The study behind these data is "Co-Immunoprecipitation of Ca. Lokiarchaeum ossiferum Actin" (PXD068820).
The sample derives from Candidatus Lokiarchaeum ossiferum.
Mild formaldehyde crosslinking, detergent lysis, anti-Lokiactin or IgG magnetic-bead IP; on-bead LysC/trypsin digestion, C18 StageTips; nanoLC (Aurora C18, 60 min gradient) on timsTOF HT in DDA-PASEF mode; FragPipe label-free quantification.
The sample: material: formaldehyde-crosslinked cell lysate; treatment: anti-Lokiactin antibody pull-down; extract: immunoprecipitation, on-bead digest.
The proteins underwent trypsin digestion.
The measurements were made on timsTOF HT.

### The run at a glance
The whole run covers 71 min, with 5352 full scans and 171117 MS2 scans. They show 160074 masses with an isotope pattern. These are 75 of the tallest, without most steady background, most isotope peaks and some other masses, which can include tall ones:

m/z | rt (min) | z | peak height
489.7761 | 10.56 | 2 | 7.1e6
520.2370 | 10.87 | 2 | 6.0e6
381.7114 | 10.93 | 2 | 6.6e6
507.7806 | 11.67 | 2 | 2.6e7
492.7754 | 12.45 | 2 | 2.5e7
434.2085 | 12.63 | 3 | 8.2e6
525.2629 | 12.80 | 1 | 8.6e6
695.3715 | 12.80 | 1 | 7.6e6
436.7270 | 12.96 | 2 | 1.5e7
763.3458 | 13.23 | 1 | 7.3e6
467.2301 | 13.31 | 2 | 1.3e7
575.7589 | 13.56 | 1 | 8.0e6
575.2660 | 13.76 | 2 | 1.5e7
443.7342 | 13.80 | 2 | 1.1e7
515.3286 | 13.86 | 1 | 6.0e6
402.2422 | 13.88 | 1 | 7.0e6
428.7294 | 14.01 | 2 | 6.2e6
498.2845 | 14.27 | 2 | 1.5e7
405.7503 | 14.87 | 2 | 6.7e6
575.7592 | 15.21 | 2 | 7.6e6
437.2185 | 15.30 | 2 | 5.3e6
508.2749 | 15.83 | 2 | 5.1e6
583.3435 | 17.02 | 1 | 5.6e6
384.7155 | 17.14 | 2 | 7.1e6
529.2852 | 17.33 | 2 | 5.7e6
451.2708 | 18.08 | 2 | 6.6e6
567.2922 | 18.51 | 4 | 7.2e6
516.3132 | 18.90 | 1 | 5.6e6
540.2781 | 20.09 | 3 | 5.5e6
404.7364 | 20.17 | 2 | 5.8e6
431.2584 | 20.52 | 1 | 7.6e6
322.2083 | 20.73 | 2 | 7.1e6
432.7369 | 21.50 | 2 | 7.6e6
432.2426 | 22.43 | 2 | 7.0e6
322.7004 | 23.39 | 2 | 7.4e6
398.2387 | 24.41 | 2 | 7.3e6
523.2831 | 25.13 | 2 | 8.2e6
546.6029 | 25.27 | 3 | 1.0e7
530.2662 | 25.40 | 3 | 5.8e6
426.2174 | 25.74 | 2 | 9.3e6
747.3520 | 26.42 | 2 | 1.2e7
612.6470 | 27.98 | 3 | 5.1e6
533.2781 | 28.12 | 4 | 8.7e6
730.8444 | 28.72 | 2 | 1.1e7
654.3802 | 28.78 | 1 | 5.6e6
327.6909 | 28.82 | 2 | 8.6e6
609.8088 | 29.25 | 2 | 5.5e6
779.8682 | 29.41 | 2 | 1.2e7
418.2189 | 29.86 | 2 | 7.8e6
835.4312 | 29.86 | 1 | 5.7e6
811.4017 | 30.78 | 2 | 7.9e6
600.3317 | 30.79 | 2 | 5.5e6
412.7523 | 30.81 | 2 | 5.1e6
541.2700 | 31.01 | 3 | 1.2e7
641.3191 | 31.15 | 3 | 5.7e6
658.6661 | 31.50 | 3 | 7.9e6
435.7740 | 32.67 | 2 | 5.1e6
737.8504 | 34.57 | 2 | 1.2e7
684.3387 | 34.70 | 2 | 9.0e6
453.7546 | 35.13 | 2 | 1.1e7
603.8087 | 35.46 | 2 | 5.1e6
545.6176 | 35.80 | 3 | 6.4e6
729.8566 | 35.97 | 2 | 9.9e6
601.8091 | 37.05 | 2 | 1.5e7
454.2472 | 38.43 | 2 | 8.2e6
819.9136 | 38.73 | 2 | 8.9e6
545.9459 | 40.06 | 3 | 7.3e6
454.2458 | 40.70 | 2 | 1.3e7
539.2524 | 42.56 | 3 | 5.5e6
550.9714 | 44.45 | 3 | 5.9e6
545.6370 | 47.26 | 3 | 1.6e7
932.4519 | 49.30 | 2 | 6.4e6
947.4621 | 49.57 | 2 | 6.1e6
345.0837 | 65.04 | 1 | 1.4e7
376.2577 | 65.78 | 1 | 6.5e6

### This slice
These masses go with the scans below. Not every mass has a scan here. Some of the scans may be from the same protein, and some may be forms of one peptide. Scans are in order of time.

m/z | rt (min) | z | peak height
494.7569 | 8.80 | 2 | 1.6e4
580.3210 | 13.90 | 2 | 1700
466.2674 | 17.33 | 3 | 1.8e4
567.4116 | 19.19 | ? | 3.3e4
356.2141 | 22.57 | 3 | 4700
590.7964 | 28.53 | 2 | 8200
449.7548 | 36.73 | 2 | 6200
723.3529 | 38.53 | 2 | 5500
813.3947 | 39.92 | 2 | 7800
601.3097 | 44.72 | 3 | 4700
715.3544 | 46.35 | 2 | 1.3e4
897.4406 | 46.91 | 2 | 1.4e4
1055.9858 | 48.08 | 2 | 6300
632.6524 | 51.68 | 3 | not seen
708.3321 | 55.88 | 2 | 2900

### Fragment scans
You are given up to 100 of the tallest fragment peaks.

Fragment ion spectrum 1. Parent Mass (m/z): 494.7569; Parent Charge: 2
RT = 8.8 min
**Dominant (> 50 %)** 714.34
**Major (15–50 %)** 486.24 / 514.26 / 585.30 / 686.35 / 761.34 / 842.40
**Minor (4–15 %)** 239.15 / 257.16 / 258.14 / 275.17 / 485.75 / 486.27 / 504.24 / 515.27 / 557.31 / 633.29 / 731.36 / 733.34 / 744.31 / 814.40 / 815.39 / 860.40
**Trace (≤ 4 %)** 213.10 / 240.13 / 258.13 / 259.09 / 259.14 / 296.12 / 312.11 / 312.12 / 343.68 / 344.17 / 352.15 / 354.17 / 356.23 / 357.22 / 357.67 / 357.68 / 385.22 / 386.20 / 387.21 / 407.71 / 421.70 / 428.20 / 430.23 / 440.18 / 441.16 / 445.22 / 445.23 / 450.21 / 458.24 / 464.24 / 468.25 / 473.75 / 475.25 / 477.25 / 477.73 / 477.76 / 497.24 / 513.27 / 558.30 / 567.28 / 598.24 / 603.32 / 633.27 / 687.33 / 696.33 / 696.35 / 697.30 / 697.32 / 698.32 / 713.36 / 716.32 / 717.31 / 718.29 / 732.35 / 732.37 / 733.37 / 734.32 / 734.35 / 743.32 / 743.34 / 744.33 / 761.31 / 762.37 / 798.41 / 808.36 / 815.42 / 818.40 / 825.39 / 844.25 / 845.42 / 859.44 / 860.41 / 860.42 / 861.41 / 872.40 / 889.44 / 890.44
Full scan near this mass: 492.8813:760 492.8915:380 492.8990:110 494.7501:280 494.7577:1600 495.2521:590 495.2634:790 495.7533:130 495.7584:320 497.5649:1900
Candidates, best first:
- VREEAEQK (99%)
Identified fragments: 239.15 b2-NH3+; 257.16 y2-H2O+; 258.14 y2-NH3+; 275.17 y2+; 357.22 a3+; 357.67 b6++; 385.22 b3+; 386.20 y3-H2O+; 421.70 b7++; 445.22 y7++; 475.25 y4+; 485.75 precursor-H2O++; 486.24 precursor-NH3++; 514.26 b4+; 557.31 a5+; 567.28 b5-H2O+; 585.30 b5+; 686.35 a6+; 696.33 b6-H2O+; 697.32 b6-NH3+; 714.34 b6+; 733.34 y6+; 814.40 a7+; 842.40 b7+; 872.40 y7-NH3+; 889.44 y7+; 890.44 y7+ iso1

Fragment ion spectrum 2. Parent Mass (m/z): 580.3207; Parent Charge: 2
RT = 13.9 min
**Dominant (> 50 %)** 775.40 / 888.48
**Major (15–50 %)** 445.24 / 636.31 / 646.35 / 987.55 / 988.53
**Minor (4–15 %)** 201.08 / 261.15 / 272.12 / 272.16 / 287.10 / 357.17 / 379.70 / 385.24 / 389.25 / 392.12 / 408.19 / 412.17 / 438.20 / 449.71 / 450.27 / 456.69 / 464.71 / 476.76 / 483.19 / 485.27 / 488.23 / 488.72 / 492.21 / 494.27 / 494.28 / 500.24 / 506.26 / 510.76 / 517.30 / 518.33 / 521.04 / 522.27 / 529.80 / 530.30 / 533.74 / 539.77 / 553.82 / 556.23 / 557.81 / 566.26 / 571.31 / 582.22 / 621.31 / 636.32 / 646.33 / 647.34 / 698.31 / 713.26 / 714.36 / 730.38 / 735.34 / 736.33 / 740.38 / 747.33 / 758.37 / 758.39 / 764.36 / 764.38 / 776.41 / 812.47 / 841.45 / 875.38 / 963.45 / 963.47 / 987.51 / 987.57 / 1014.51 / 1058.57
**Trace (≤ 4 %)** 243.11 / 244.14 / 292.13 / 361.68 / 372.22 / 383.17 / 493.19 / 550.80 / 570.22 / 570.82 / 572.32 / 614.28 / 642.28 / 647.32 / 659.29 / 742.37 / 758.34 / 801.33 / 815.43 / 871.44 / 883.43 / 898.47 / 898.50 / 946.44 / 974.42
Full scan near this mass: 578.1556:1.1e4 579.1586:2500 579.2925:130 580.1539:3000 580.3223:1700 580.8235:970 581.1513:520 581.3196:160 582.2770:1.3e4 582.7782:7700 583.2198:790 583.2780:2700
Candidates, best first:
- TAVIEEQNKK (90%)
Identified fragments: 272.16 b3+; 372.22 y3-NH3+; 385.24 b4+; 389.25 y3+; 485.27 y8-H2O++; 494.28 y8++; 500.24 internal IEEQ; 529.80 y9++; 571.31 precursor-H2O++; 646.35 y5+; 758.37 y6-NH3+; 775.40 y6+; 871.44 y7-NH3+; 888.48 y7+; 987.55 y8+; 1058.57 y9+

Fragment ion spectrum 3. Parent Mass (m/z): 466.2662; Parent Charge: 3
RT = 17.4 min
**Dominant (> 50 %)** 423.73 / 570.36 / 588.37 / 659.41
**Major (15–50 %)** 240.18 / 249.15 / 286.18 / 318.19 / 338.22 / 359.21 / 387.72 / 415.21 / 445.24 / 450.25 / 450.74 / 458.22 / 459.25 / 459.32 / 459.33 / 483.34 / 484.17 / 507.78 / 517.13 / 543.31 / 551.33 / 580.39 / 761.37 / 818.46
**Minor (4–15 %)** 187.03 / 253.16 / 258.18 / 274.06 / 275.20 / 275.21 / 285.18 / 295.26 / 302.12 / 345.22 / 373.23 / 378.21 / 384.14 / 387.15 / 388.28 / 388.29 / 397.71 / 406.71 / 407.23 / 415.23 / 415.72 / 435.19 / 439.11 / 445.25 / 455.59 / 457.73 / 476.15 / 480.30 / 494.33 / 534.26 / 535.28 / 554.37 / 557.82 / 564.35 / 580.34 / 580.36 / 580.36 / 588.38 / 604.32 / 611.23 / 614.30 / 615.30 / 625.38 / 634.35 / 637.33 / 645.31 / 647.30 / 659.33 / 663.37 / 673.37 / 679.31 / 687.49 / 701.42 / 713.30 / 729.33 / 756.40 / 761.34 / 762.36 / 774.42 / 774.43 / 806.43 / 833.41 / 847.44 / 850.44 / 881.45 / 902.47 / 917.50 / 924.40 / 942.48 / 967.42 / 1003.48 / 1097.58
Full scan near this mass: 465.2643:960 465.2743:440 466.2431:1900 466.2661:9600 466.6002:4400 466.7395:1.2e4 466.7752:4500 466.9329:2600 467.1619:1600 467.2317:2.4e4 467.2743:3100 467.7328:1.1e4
Candidates, best first:
- RLVPNHEAPVHK (90%)
Identified fragments: 253.16 b2-NH3+; 359.21 b6++; 415.21 b7-NH3++; 423.73 b7++; 450.25 b8-H2O++; 450.74 b8-NH3++; 457.73 y8-NH3++; 459.25 b8++; 480.30 y4+; 507.78 b9++; 551.33 y5+; 580.36 b5+; 917.50 b8+

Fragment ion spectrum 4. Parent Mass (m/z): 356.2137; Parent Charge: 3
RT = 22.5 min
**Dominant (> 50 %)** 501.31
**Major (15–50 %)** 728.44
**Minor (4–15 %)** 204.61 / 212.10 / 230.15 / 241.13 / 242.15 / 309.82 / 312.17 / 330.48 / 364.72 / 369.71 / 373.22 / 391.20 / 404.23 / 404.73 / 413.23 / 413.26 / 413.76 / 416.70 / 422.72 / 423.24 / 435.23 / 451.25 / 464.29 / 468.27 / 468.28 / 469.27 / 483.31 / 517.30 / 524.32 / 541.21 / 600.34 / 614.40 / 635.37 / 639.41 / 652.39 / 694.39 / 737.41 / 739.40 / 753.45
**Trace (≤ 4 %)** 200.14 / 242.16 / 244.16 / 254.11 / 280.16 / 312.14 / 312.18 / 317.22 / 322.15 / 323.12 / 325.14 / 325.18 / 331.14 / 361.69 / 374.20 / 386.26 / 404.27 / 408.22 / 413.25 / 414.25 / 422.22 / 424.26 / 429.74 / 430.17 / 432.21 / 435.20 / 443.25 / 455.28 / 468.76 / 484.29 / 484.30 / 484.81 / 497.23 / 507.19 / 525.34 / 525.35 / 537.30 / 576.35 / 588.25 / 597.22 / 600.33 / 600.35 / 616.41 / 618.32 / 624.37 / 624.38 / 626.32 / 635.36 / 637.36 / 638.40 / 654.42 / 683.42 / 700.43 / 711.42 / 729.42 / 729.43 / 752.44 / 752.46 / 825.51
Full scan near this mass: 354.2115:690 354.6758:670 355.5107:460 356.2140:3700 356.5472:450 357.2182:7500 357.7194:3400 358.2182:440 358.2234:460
Candidates, best first:
- IQPNIPTRK (98%)
Identified fragments: 242.15 b2+; 242.16 y4-H2O++; 364.72 y6++; 404.27 y3+; 413.25 y7++; 435.23 b4-H2O+; 468.28 y8-H2O++; 468.76 y8-NH3++; 483.31 y4-H2O+; 484.29 y4-NH3+; 501.31 y4+; 614.40 y5+; 711.42 y6-NH3+; 728.44 y6+; 825.51 y7+

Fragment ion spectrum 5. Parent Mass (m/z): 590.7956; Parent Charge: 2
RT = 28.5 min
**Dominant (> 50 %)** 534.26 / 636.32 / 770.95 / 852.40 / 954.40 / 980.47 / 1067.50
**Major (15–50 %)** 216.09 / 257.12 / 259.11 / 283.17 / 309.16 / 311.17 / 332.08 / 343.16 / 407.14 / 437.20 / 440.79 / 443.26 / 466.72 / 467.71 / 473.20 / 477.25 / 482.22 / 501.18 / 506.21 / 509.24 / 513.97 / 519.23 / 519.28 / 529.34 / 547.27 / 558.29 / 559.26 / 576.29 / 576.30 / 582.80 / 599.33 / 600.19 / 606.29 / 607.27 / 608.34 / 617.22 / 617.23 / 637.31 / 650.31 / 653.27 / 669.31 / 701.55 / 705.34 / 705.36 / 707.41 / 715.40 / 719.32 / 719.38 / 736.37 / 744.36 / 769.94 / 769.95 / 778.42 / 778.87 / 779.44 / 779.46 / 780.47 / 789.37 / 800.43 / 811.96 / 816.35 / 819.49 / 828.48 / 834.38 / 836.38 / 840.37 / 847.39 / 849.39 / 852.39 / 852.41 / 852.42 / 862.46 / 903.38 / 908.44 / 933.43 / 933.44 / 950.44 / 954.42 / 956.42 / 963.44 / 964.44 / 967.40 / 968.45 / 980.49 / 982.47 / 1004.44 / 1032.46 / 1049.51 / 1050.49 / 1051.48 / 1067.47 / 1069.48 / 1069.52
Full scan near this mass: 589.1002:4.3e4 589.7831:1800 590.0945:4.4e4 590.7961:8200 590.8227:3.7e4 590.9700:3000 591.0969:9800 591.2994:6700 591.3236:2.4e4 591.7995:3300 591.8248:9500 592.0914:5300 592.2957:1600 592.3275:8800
Candidates, best first:
- ISQFEDNISK (99%)
Identified fragments: 311.17 b3-H2O+; 443.26 y4-H2O+; 482.22 y8-NH3++; 534.26 y9++; 558.29 y5-H2O+; 559.26 y5-NH3+; 576.30 y5+; 705.34 y6+; 816.35 b7-H2O+; 834.38 b7+; 852.41 y7+; 963.44 y8-NH3+; 980.47 y8+; 1049.51 y9-H2O+; 1050.49 y9-NH3+; 1067.50 y9+

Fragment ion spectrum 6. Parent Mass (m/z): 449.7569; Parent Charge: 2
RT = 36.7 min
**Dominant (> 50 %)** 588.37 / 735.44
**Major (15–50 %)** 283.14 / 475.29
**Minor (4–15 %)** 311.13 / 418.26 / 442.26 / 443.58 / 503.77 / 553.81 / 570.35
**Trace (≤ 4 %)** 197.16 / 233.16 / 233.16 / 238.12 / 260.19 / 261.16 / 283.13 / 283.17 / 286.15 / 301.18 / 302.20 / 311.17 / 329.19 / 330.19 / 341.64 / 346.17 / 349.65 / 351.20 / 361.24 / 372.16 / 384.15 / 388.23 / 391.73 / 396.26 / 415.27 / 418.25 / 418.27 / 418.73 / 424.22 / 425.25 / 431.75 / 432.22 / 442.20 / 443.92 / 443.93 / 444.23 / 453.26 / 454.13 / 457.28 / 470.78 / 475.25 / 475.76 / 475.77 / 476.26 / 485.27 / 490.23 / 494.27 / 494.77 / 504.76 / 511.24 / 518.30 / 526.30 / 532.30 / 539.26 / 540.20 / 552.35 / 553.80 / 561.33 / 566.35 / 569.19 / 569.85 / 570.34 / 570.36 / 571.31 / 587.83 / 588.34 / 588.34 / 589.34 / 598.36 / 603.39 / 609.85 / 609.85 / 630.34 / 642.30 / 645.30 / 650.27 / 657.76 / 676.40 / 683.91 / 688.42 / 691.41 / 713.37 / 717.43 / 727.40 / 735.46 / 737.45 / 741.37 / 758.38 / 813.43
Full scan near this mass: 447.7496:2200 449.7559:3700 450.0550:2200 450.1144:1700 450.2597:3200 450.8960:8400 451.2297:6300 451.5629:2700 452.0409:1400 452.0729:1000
Candidates, best first:
- YFIGGTIK (99%)
Identified fragments: 233.16 internal FI-CO; 261.16 internal FI; 283.14 a2+; 361.24 y3+; 418.26 y4+; 424.22 b3+; 457.28 y5-H2O+; 475.29 y5+; 570.36 y6-H2O+; 588.37 y6+; 717.43 y7-H2O+; 735.44 y7+

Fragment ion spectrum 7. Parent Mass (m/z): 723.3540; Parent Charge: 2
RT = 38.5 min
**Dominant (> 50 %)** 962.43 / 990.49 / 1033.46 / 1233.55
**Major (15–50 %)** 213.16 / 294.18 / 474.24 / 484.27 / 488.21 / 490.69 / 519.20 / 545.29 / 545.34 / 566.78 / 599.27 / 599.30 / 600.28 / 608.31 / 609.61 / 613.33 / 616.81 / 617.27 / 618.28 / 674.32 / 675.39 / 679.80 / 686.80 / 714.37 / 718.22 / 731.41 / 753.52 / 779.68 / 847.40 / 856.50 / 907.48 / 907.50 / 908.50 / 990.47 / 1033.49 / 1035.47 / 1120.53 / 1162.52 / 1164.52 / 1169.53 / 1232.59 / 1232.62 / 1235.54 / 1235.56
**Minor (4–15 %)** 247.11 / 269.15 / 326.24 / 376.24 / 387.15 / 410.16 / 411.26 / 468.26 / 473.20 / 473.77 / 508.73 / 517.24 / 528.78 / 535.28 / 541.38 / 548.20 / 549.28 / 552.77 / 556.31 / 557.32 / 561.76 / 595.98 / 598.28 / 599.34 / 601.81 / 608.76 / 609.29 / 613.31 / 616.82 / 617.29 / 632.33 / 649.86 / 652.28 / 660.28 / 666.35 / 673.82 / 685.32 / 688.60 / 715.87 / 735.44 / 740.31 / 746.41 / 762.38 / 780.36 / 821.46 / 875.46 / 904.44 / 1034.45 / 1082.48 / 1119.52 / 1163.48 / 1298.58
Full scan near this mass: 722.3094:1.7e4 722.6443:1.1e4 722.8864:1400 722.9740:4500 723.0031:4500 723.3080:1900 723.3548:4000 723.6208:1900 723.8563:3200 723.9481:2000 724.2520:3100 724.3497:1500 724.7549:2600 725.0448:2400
Candidates, best first:
- VLAEADSM[+15.9949]GYVFK (99%)
Identified fragments: 213.16 b2+; 294.18 y2+; 387.15 internal AEAD; 473.20 y8-NH3++; 484.27 b5+; 508.73 y9-NH3++; 517.24 y9++; 556.31 y4+; 599.30 b6+; 608.76 y11-NH3++; 613.33 y5+; 617.29 y11++; 673.82 y12++; 847.40 y7+; 962.43 y8+; 1033.46 y9+; 1162.52 y10+; 1233.55 y11+

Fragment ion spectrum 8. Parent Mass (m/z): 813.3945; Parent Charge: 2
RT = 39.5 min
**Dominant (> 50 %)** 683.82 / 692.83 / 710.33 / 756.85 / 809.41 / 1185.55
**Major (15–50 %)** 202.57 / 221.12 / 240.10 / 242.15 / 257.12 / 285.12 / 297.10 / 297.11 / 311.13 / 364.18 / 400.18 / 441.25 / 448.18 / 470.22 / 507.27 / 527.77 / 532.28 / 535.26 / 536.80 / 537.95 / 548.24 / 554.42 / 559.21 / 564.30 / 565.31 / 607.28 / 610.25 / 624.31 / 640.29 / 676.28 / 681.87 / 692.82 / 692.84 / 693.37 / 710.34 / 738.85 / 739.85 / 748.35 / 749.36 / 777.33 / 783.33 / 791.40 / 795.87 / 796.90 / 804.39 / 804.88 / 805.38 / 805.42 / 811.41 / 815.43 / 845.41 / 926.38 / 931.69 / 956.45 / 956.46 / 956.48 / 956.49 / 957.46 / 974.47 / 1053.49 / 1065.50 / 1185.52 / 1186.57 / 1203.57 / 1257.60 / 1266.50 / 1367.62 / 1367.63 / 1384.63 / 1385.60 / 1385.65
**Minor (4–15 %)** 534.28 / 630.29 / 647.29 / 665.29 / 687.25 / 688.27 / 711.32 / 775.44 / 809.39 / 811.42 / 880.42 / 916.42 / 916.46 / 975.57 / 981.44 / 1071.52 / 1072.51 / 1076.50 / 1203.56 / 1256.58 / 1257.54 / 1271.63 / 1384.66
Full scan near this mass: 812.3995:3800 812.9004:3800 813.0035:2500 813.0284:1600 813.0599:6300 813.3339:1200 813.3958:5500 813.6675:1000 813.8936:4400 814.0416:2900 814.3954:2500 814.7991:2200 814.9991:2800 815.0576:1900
Candidates, best first:
- LQQANDFVGTEEFK (99%)
Identified fragments: 242.15 b2+; 441.25 b4+; 448.18 internal ANDF; 470.22 y8-NH3++; 683.82 y12-H2O++; 692.83 y12++; 710.34 y6+; 748.35 y13-NH3++; 756.85 y13++; 791.40 y7-H2O+; 804.39 precursor-H2O++; 804.88 precursor-NH3++; 805.38 precursor-NH3++ iso1; 809.41 y7+; 916.46 b8+; 956.45 b9-NH3+; 956.48 y8+; 1053.49 y9-H2O+; 1185.55 y10+; 1203.56 b11+; 1256.58 y11+; 1367.62 y12-NH3+; 1384.63 y12+

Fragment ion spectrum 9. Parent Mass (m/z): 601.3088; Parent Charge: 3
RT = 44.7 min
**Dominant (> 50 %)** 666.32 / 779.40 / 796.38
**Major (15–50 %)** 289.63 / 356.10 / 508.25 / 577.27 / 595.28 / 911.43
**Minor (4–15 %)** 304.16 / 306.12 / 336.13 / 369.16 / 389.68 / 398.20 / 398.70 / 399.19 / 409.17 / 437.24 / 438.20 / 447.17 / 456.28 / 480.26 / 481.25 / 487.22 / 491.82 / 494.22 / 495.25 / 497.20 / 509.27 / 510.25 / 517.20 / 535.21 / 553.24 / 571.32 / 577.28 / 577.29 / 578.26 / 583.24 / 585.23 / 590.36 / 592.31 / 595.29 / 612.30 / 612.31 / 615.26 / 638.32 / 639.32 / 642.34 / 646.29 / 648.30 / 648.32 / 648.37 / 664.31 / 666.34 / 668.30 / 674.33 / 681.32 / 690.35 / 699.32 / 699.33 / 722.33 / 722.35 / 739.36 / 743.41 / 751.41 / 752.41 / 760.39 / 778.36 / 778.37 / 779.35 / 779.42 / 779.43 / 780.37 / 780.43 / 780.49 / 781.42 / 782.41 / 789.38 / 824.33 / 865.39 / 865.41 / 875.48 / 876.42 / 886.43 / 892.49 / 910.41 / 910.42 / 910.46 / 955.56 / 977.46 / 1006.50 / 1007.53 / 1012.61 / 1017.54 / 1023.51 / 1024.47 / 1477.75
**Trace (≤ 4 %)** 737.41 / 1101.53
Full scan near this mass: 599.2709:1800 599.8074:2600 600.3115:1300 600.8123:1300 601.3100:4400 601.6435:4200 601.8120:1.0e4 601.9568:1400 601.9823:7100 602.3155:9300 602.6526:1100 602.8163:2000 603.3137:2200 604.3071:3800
Candidates, best first:
- HADAISALLNPSTNSYK (99%)
Identified fragments: 306.12 b3-H2O+; 389.68 y7-H2O++; 398.70 y7++; 494.22 y4-NH3+; 495.25 b10-NH3++; 508.25 b5+; 577.27 b6-H2O+; 595.28 b6+; 595.29 precursor-H2O+++; 612.30 y5+; 638.32 a7+; 639.32 y12-NH3++; 648.32 b7-H2O+; 666.32 b7+; 681.32 y6-H2O+; 699.33 y6+; 751.41 a8+; 778.37 y7-H2O+; 779.35 y7-NH3+; 779.40 b8+; 796.38 y7+; 892.49 b9+; 910.42 y8+; 1023.51 y9+

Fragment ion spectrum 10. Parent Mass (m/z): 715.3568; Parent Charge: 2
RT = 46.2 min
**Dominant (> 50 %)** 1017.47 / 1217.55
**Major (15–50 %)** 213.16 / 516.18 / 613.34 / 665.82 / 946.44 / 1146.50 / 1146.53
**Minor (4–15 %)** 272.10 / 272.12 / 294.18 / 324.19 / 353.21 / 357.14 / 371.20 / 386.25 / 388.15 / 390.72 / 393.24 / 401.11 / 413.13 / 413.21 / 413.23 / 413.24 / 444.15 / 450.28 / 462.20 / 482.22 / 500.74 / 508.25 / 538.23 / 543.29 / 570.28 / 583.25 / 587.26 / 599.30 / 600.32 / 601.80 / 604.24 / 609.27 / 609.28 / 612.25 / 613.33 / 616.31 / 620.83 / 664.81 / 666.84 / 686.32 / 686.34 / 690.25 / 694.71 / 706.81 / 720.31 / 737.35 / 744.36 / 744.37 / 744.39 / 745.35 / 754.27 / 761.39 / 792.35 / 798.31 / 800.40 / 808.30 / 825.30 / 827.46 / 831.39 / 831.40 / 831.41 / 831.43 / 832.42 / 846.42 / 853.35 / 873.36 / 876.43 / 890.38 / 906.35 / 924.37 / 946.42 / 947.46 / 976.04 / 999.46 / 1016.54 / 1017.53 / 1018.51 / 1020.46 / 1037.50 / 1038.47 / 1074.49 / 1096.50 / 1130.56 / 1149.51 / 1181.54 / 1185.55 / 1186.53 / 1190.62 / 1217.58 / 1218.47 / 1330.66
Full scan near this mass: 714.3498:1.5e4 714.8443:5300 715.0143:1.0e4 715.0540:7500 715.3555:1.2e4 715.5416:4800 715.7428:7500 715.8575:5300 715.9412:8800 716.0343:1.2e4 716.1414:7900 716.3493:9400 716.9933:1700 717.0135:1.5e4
Relative to scan 7, this peptide measures about 15.99 Da lighter. Recurring here: scan 7's b2+, b6+, y2+ and y5+. Shifted by that mass: that scan's y7+ to 831.41, y8+ to 946.44, y9+ to 1017.47, y10+ to 1146.53, y11+ to 1217.55.
Candidates, best first:
- VLAEADSMGYVFK (99%)
Identified fragments: 213.16 b2+; 294.18 y2+; 393.24 y3+; 413.24 b4+; 599.30 b6+; 609.28 y11++; 613.34 y5+; 665.82 y12++; 686.34 b7+; 744.37 y6+; 831.41 y7+; 946.44 y8+; 999.46 y9-H2O+; 1017.47 y9+; 1146.53 y10+; 1217.55 y11+; 1330.66 y12+

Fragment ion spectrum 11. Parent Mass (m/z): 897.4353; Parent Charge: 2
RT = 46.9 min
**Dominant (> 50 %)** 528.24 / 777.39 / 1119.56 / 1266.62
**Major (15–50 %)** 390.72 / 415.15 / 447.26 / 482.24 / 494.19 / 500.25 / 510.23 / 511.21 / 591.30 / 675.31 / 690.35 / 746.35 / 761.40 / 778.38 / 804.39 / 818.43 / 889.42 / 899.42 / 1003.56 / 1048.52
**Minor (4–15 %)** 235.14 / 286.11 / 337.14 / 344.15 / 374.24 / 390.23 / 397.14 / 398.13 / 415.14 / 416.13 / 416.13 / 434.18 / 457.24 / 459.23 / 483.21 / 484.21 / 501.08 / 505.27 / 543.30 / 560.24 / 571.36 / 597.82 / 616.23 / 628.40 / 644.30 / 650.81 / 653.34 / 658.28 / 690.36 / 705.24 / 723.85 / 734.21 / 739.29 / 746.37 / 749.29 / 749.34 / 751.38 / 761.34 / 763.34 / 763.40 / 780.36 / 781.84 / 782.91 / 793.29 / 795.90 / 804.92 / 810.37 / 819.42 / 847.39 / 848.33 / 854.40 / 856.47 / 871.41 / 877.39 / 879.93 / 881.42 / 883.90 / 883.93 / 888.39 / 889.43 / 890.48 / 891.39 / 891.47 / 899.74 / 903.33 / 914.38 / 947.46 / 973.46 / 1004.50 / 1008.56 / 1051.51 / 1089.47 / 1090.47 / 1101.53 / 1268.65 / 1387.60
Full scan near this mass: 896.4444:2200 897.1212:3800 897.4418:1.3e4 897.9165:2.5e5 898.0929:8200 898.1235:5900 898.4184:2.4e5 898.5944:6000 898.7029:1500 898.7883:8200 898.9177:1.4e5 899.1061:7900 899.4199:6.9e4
Candidates, best first:
- EGNNIFATEGGISDELK (99%)
Identified fragments: 397.14 b4-H2O+; 398.13 b4-NH3+; 415.15 b4+; 500.25 a5+; 510.23 b5-H2O+; 511.21 b5-NH3+; 528.24 b5+; 591.30 y5+; 658.28 b6-NH3+; 675.31 b6+; 690.35 y13++; 746.35 b7+; 761.40 y7+; 795.90 y15-NH3++; 804.39 y15++; 818.43 y8+; 847.39 b8+; 947.46 y9+; 1048.52 y10+; 1090.47 b11+; 1101.53 y11-H2O+; 1119.56 y11+; 1266.62 y12+; 1387.60 b14-H2O+

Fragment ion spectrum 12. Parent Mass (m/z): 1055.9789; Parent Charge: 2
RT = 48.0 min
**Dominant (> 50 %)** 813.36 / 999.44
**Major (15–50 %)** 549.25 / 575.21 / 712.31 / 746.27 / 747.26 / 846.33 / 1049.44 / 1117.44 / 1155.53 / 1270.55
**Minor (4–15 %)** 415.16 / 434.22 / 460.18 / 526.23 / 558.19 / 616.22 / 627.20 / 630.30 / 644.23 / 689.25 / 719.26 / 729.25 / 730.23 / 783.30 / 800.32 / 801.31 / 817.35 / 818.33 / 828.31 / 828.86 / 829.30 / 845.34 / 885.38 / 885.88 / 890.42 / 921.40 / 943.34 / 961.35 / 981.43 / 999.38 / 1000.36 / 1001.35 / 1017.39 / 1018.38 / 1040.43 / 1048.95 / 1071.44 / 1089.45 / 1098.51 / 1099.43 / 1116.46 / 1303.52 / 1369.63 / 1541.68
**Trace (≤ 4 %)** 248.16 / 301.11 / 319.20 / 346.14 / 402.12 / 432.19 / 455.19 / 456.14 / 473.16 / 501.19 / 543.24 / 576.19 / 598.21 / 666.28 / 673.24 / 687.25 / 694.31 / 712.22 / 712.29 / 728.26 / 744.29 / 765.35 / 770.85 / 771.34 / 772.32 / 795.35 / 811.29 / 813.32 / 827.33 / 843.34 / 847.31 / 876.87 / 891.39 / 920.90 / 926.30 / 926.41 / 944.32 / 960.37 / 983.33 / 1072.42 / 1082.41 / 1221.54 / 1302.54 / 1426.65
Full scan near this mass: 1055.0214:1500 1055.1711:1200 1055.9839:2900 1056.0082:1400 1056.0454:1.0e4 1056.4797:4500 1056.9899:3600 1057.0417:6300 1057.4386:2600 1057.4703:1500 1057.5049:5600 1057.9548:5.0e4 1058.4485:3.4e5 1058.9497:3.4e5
Candidates, best first:
- FIC[+57.0215]NMVGNDGLPYPTC[+57.0215]PR (60%)
Identified fragments: 630.30 y5+; 666.28 b5+; 765.35 b6+; 890.42 y7+; 1221.54 b11+

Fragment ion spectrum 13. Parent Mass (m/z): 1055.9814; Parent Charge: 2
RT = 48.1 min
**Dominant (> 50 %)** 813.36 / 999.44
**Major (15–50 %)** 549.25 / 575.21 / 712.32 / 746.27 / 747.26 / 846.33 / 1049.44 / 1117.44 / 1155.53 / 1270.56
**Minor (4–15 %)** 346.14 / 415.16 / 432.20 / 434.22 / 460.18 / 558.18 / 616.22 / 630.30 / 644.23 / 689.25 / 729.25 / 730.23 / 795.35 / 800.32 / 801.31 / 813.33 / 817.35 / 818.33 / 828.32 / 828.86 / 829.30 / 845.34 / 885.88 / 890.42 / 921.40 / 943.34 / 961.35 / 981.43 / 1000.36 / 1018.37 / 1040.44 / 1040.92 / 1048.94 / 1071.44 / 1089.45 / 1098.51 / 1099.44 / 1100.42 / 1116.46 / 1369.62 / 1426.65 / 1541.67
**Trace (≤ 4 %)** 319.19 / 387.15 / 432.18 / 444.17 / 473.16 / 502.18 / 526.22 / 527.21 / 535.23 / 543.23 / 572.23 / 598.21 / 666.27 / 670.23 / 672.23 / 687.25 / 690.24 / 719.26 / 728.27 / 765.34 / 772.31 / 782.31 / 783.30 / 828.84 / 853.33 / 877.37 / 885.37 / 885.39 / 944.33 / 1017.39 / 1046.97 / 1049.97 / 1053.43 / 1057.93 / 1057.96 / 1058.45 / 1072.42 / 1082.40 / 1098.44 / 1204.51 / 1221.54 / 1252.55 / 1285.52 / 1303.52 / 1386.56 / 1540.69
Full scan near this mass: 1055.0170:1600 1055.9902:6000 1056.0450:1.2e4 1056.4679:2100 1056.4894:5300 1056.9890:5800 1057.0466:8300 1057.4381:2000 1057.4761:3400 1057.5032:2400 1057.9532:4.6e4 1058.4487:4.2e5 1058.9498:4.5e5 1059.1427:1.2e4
Candidates, best first:
- FIC[+57.0215]NMVGNDGLPYPTC[+57.0215]PR (90%)
Identified fragments: 432.20 y3+; 535.23 b4+; 630.30 y5+; 666.27 b5+; 765.34 b6+; 890.42 y7+; 1046.97 precursor-H2O++; 1204.51 b11-NH3+; 1221.54 b11+

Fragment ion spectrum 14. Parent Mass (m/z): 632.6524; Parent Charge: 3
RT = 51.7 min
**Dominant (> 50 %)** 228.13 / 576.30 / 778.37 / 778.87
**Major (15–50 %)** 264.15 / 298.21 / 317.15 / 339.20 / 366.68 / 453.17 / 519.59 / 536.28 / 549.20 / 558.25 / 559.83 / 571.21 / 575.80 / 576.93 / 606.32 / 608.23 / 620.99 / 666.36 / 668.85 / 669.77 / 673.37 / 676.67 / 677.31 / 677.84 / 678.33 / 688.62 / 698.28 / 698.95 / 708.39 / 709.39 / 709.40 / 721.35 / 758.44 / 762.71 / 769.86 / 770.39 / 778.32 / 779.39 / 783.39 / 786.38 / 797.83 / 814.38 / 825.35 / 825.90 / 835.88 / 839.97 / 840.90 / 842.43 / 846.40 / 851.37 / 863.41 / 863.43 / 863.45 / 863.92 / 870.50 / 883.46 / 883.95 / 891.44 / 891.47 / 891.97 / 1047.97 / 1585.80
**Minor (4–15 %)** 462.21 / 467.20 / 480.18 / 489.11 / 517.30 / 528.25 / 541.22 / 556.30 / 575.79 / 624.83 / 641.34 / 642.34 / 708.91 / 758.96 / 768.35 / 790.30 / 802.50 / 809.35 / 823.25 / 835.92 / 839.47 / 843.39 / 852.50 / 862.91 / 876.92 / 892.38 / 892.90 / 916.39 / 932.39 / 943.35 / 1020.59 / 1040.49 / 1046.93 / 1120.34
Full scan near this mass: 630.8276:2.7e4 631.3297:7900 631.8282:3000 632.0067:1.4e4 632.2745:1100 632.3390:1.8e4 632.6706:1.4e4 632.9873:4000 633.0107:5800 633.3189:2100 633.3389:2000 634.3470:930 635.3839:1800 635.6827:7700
Candidates, best first:
- GIGINSDQLDEILHESR (99%)
Identified fragments: 528.25 y4+; 556.30 y9++; 641.34 y5+; 677.84 y11++; 721.35 y12++; 768.35 b8-NH3+; 769.86 y13-NH3++; 778.37 y13++; 778.87 y13++ iso1; 825.90 y14-H2O++; 863.43 y15++; 883.46 y7+

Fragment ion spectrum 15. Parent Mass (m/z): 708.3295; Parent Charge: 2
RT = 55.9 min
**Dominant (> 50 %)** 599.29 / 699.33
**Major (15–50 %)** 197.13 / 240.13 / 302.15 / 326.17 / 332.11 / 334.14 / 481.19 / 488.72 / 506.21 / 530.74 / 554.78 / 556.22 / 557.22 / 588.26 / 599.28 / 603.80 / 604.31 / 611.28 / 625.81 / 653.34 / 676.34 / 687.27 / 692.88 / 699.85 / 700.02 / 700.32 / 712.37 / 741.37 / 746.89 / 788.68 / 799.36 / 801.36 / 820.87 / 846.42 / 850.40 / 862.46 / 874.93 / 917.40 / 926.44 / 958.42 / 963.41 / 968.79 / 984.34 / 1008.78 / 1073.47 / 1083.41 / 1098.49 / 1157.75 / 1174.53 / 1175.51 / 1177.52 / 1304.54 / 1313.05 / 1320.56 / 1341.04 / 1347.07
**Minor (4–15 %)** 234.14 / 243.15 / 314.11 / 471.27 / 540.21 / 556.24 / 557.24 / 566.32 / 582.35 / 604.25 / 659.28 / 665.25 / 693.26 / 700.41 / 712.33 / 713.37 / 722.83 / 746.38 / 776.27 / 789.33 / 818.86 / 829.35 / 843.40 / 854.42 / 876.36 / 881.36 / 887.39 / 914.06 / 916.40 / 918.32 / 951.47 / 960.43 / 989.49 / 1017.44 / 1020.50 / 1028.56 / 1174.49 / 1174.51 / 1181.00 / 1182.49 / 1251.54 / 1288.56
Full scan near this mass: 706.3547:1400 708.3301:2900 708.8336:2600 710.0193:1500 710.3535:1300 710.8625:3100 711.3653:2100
Candidates, best first:
- QITDDMLSMFSK (99%)
Identified fragments: 234.14 y2+; 326.17 b3-NH3+; 332.11 internal TDD; 556.22 b5-NH3+; 599.29 y5+; 687.27 b6-NH3+; 699.33 precursor-H2O++; 712.37 y6+; 799.36 b7-H2O+; 843.40 y7+; 887.39 b8-NH3+; 958.42 y8+; 1017.44 b9-H2O+; 1073.47 y9+; 1174.51 y10+; 1182.49 b10+; 1251.54 b11-H2O+

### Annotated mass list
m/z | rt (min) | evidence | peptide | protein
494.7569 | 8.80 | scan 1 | VREEAEQK | ubiquitinyl hydrolase 1 (A0ABY6HT25)
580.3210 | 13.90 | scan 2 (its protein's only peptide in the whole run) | TAVIEEQNKK | DNA-directed RNA polymerase II subunit RPB9-like zinc ribbon domain-containing protein (A0ABY6HWI3) (rests on one peptide)
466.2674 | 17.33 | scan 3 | RLVPNHEAPVHK | Glutamine synthetase (A0ABY6HRL2)
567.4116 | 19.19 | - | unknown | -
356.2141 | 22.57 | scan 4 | IQPNIPTRK | Glutamine synthetase (A0ABY6HRL2)
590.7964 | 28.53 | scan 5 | ISQFEDNISK | ubiquitinyl hydrolase 1 (A0ABY6HT25)
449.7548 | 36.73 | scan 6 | YFIGGTIK | Glutamine synthetase (A0ABY6HRL2)
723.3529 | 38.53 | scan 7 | VLAEADSM[+15.9949]GYVFK | Glutamine synthetase (A0ABY6HRL2)
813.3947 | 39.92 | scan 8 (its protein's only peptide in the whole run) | LQQANDFVGTEEFK | Uncharacterized protein (A0ABY6HJZ6) (rests on one peptide)
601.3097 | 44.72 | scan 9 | HADAISALLNPSTNSYK | Glutamine synthetase (A0ABY6HRL2)
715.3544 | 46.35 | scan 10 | VLAEADSMGYVFK | Glutamine synthetase (A0ABY6HRL2)
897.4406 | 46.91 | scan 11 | EGNNIFATEGGISDELK | Glutamine synthetase (A0ABY6HRL2)
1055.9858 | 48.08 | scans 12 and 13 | FIC[+57.0215]NMVGNDGLPYPTC[+57.0215]PR | Glutamine synthetase (A0ABY6HRL2)
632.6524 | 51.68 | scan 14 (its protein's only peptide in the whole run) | GIGINSDQLDEILHESR | Uncharacterized protein (A0ABY6HKS7) (rests on one peptide)
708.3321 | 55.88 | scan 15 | QITDDMLSMFSK | Glutamine synthetase (A0ABY6HRL2)

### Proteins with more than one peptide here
- Scans 1 and 5: 2 peptides of ubiquitinyl hydrolase 1 (NEF87_002850, A0ABY6HT25). These scans cover residues 308-317 and 569-576 of its 867 residues.
- Scans 3, 4, 6, 7, 9, 10, 11, 13 and 15: 8 peptides of Glutamine synthetase (NEF87_001499, A0ABY6HRL2). These scans cover residues 83-100, 106-118, 155-166, 240-293 and 345-353 of its 431 residues. Scan 12 may belong here too.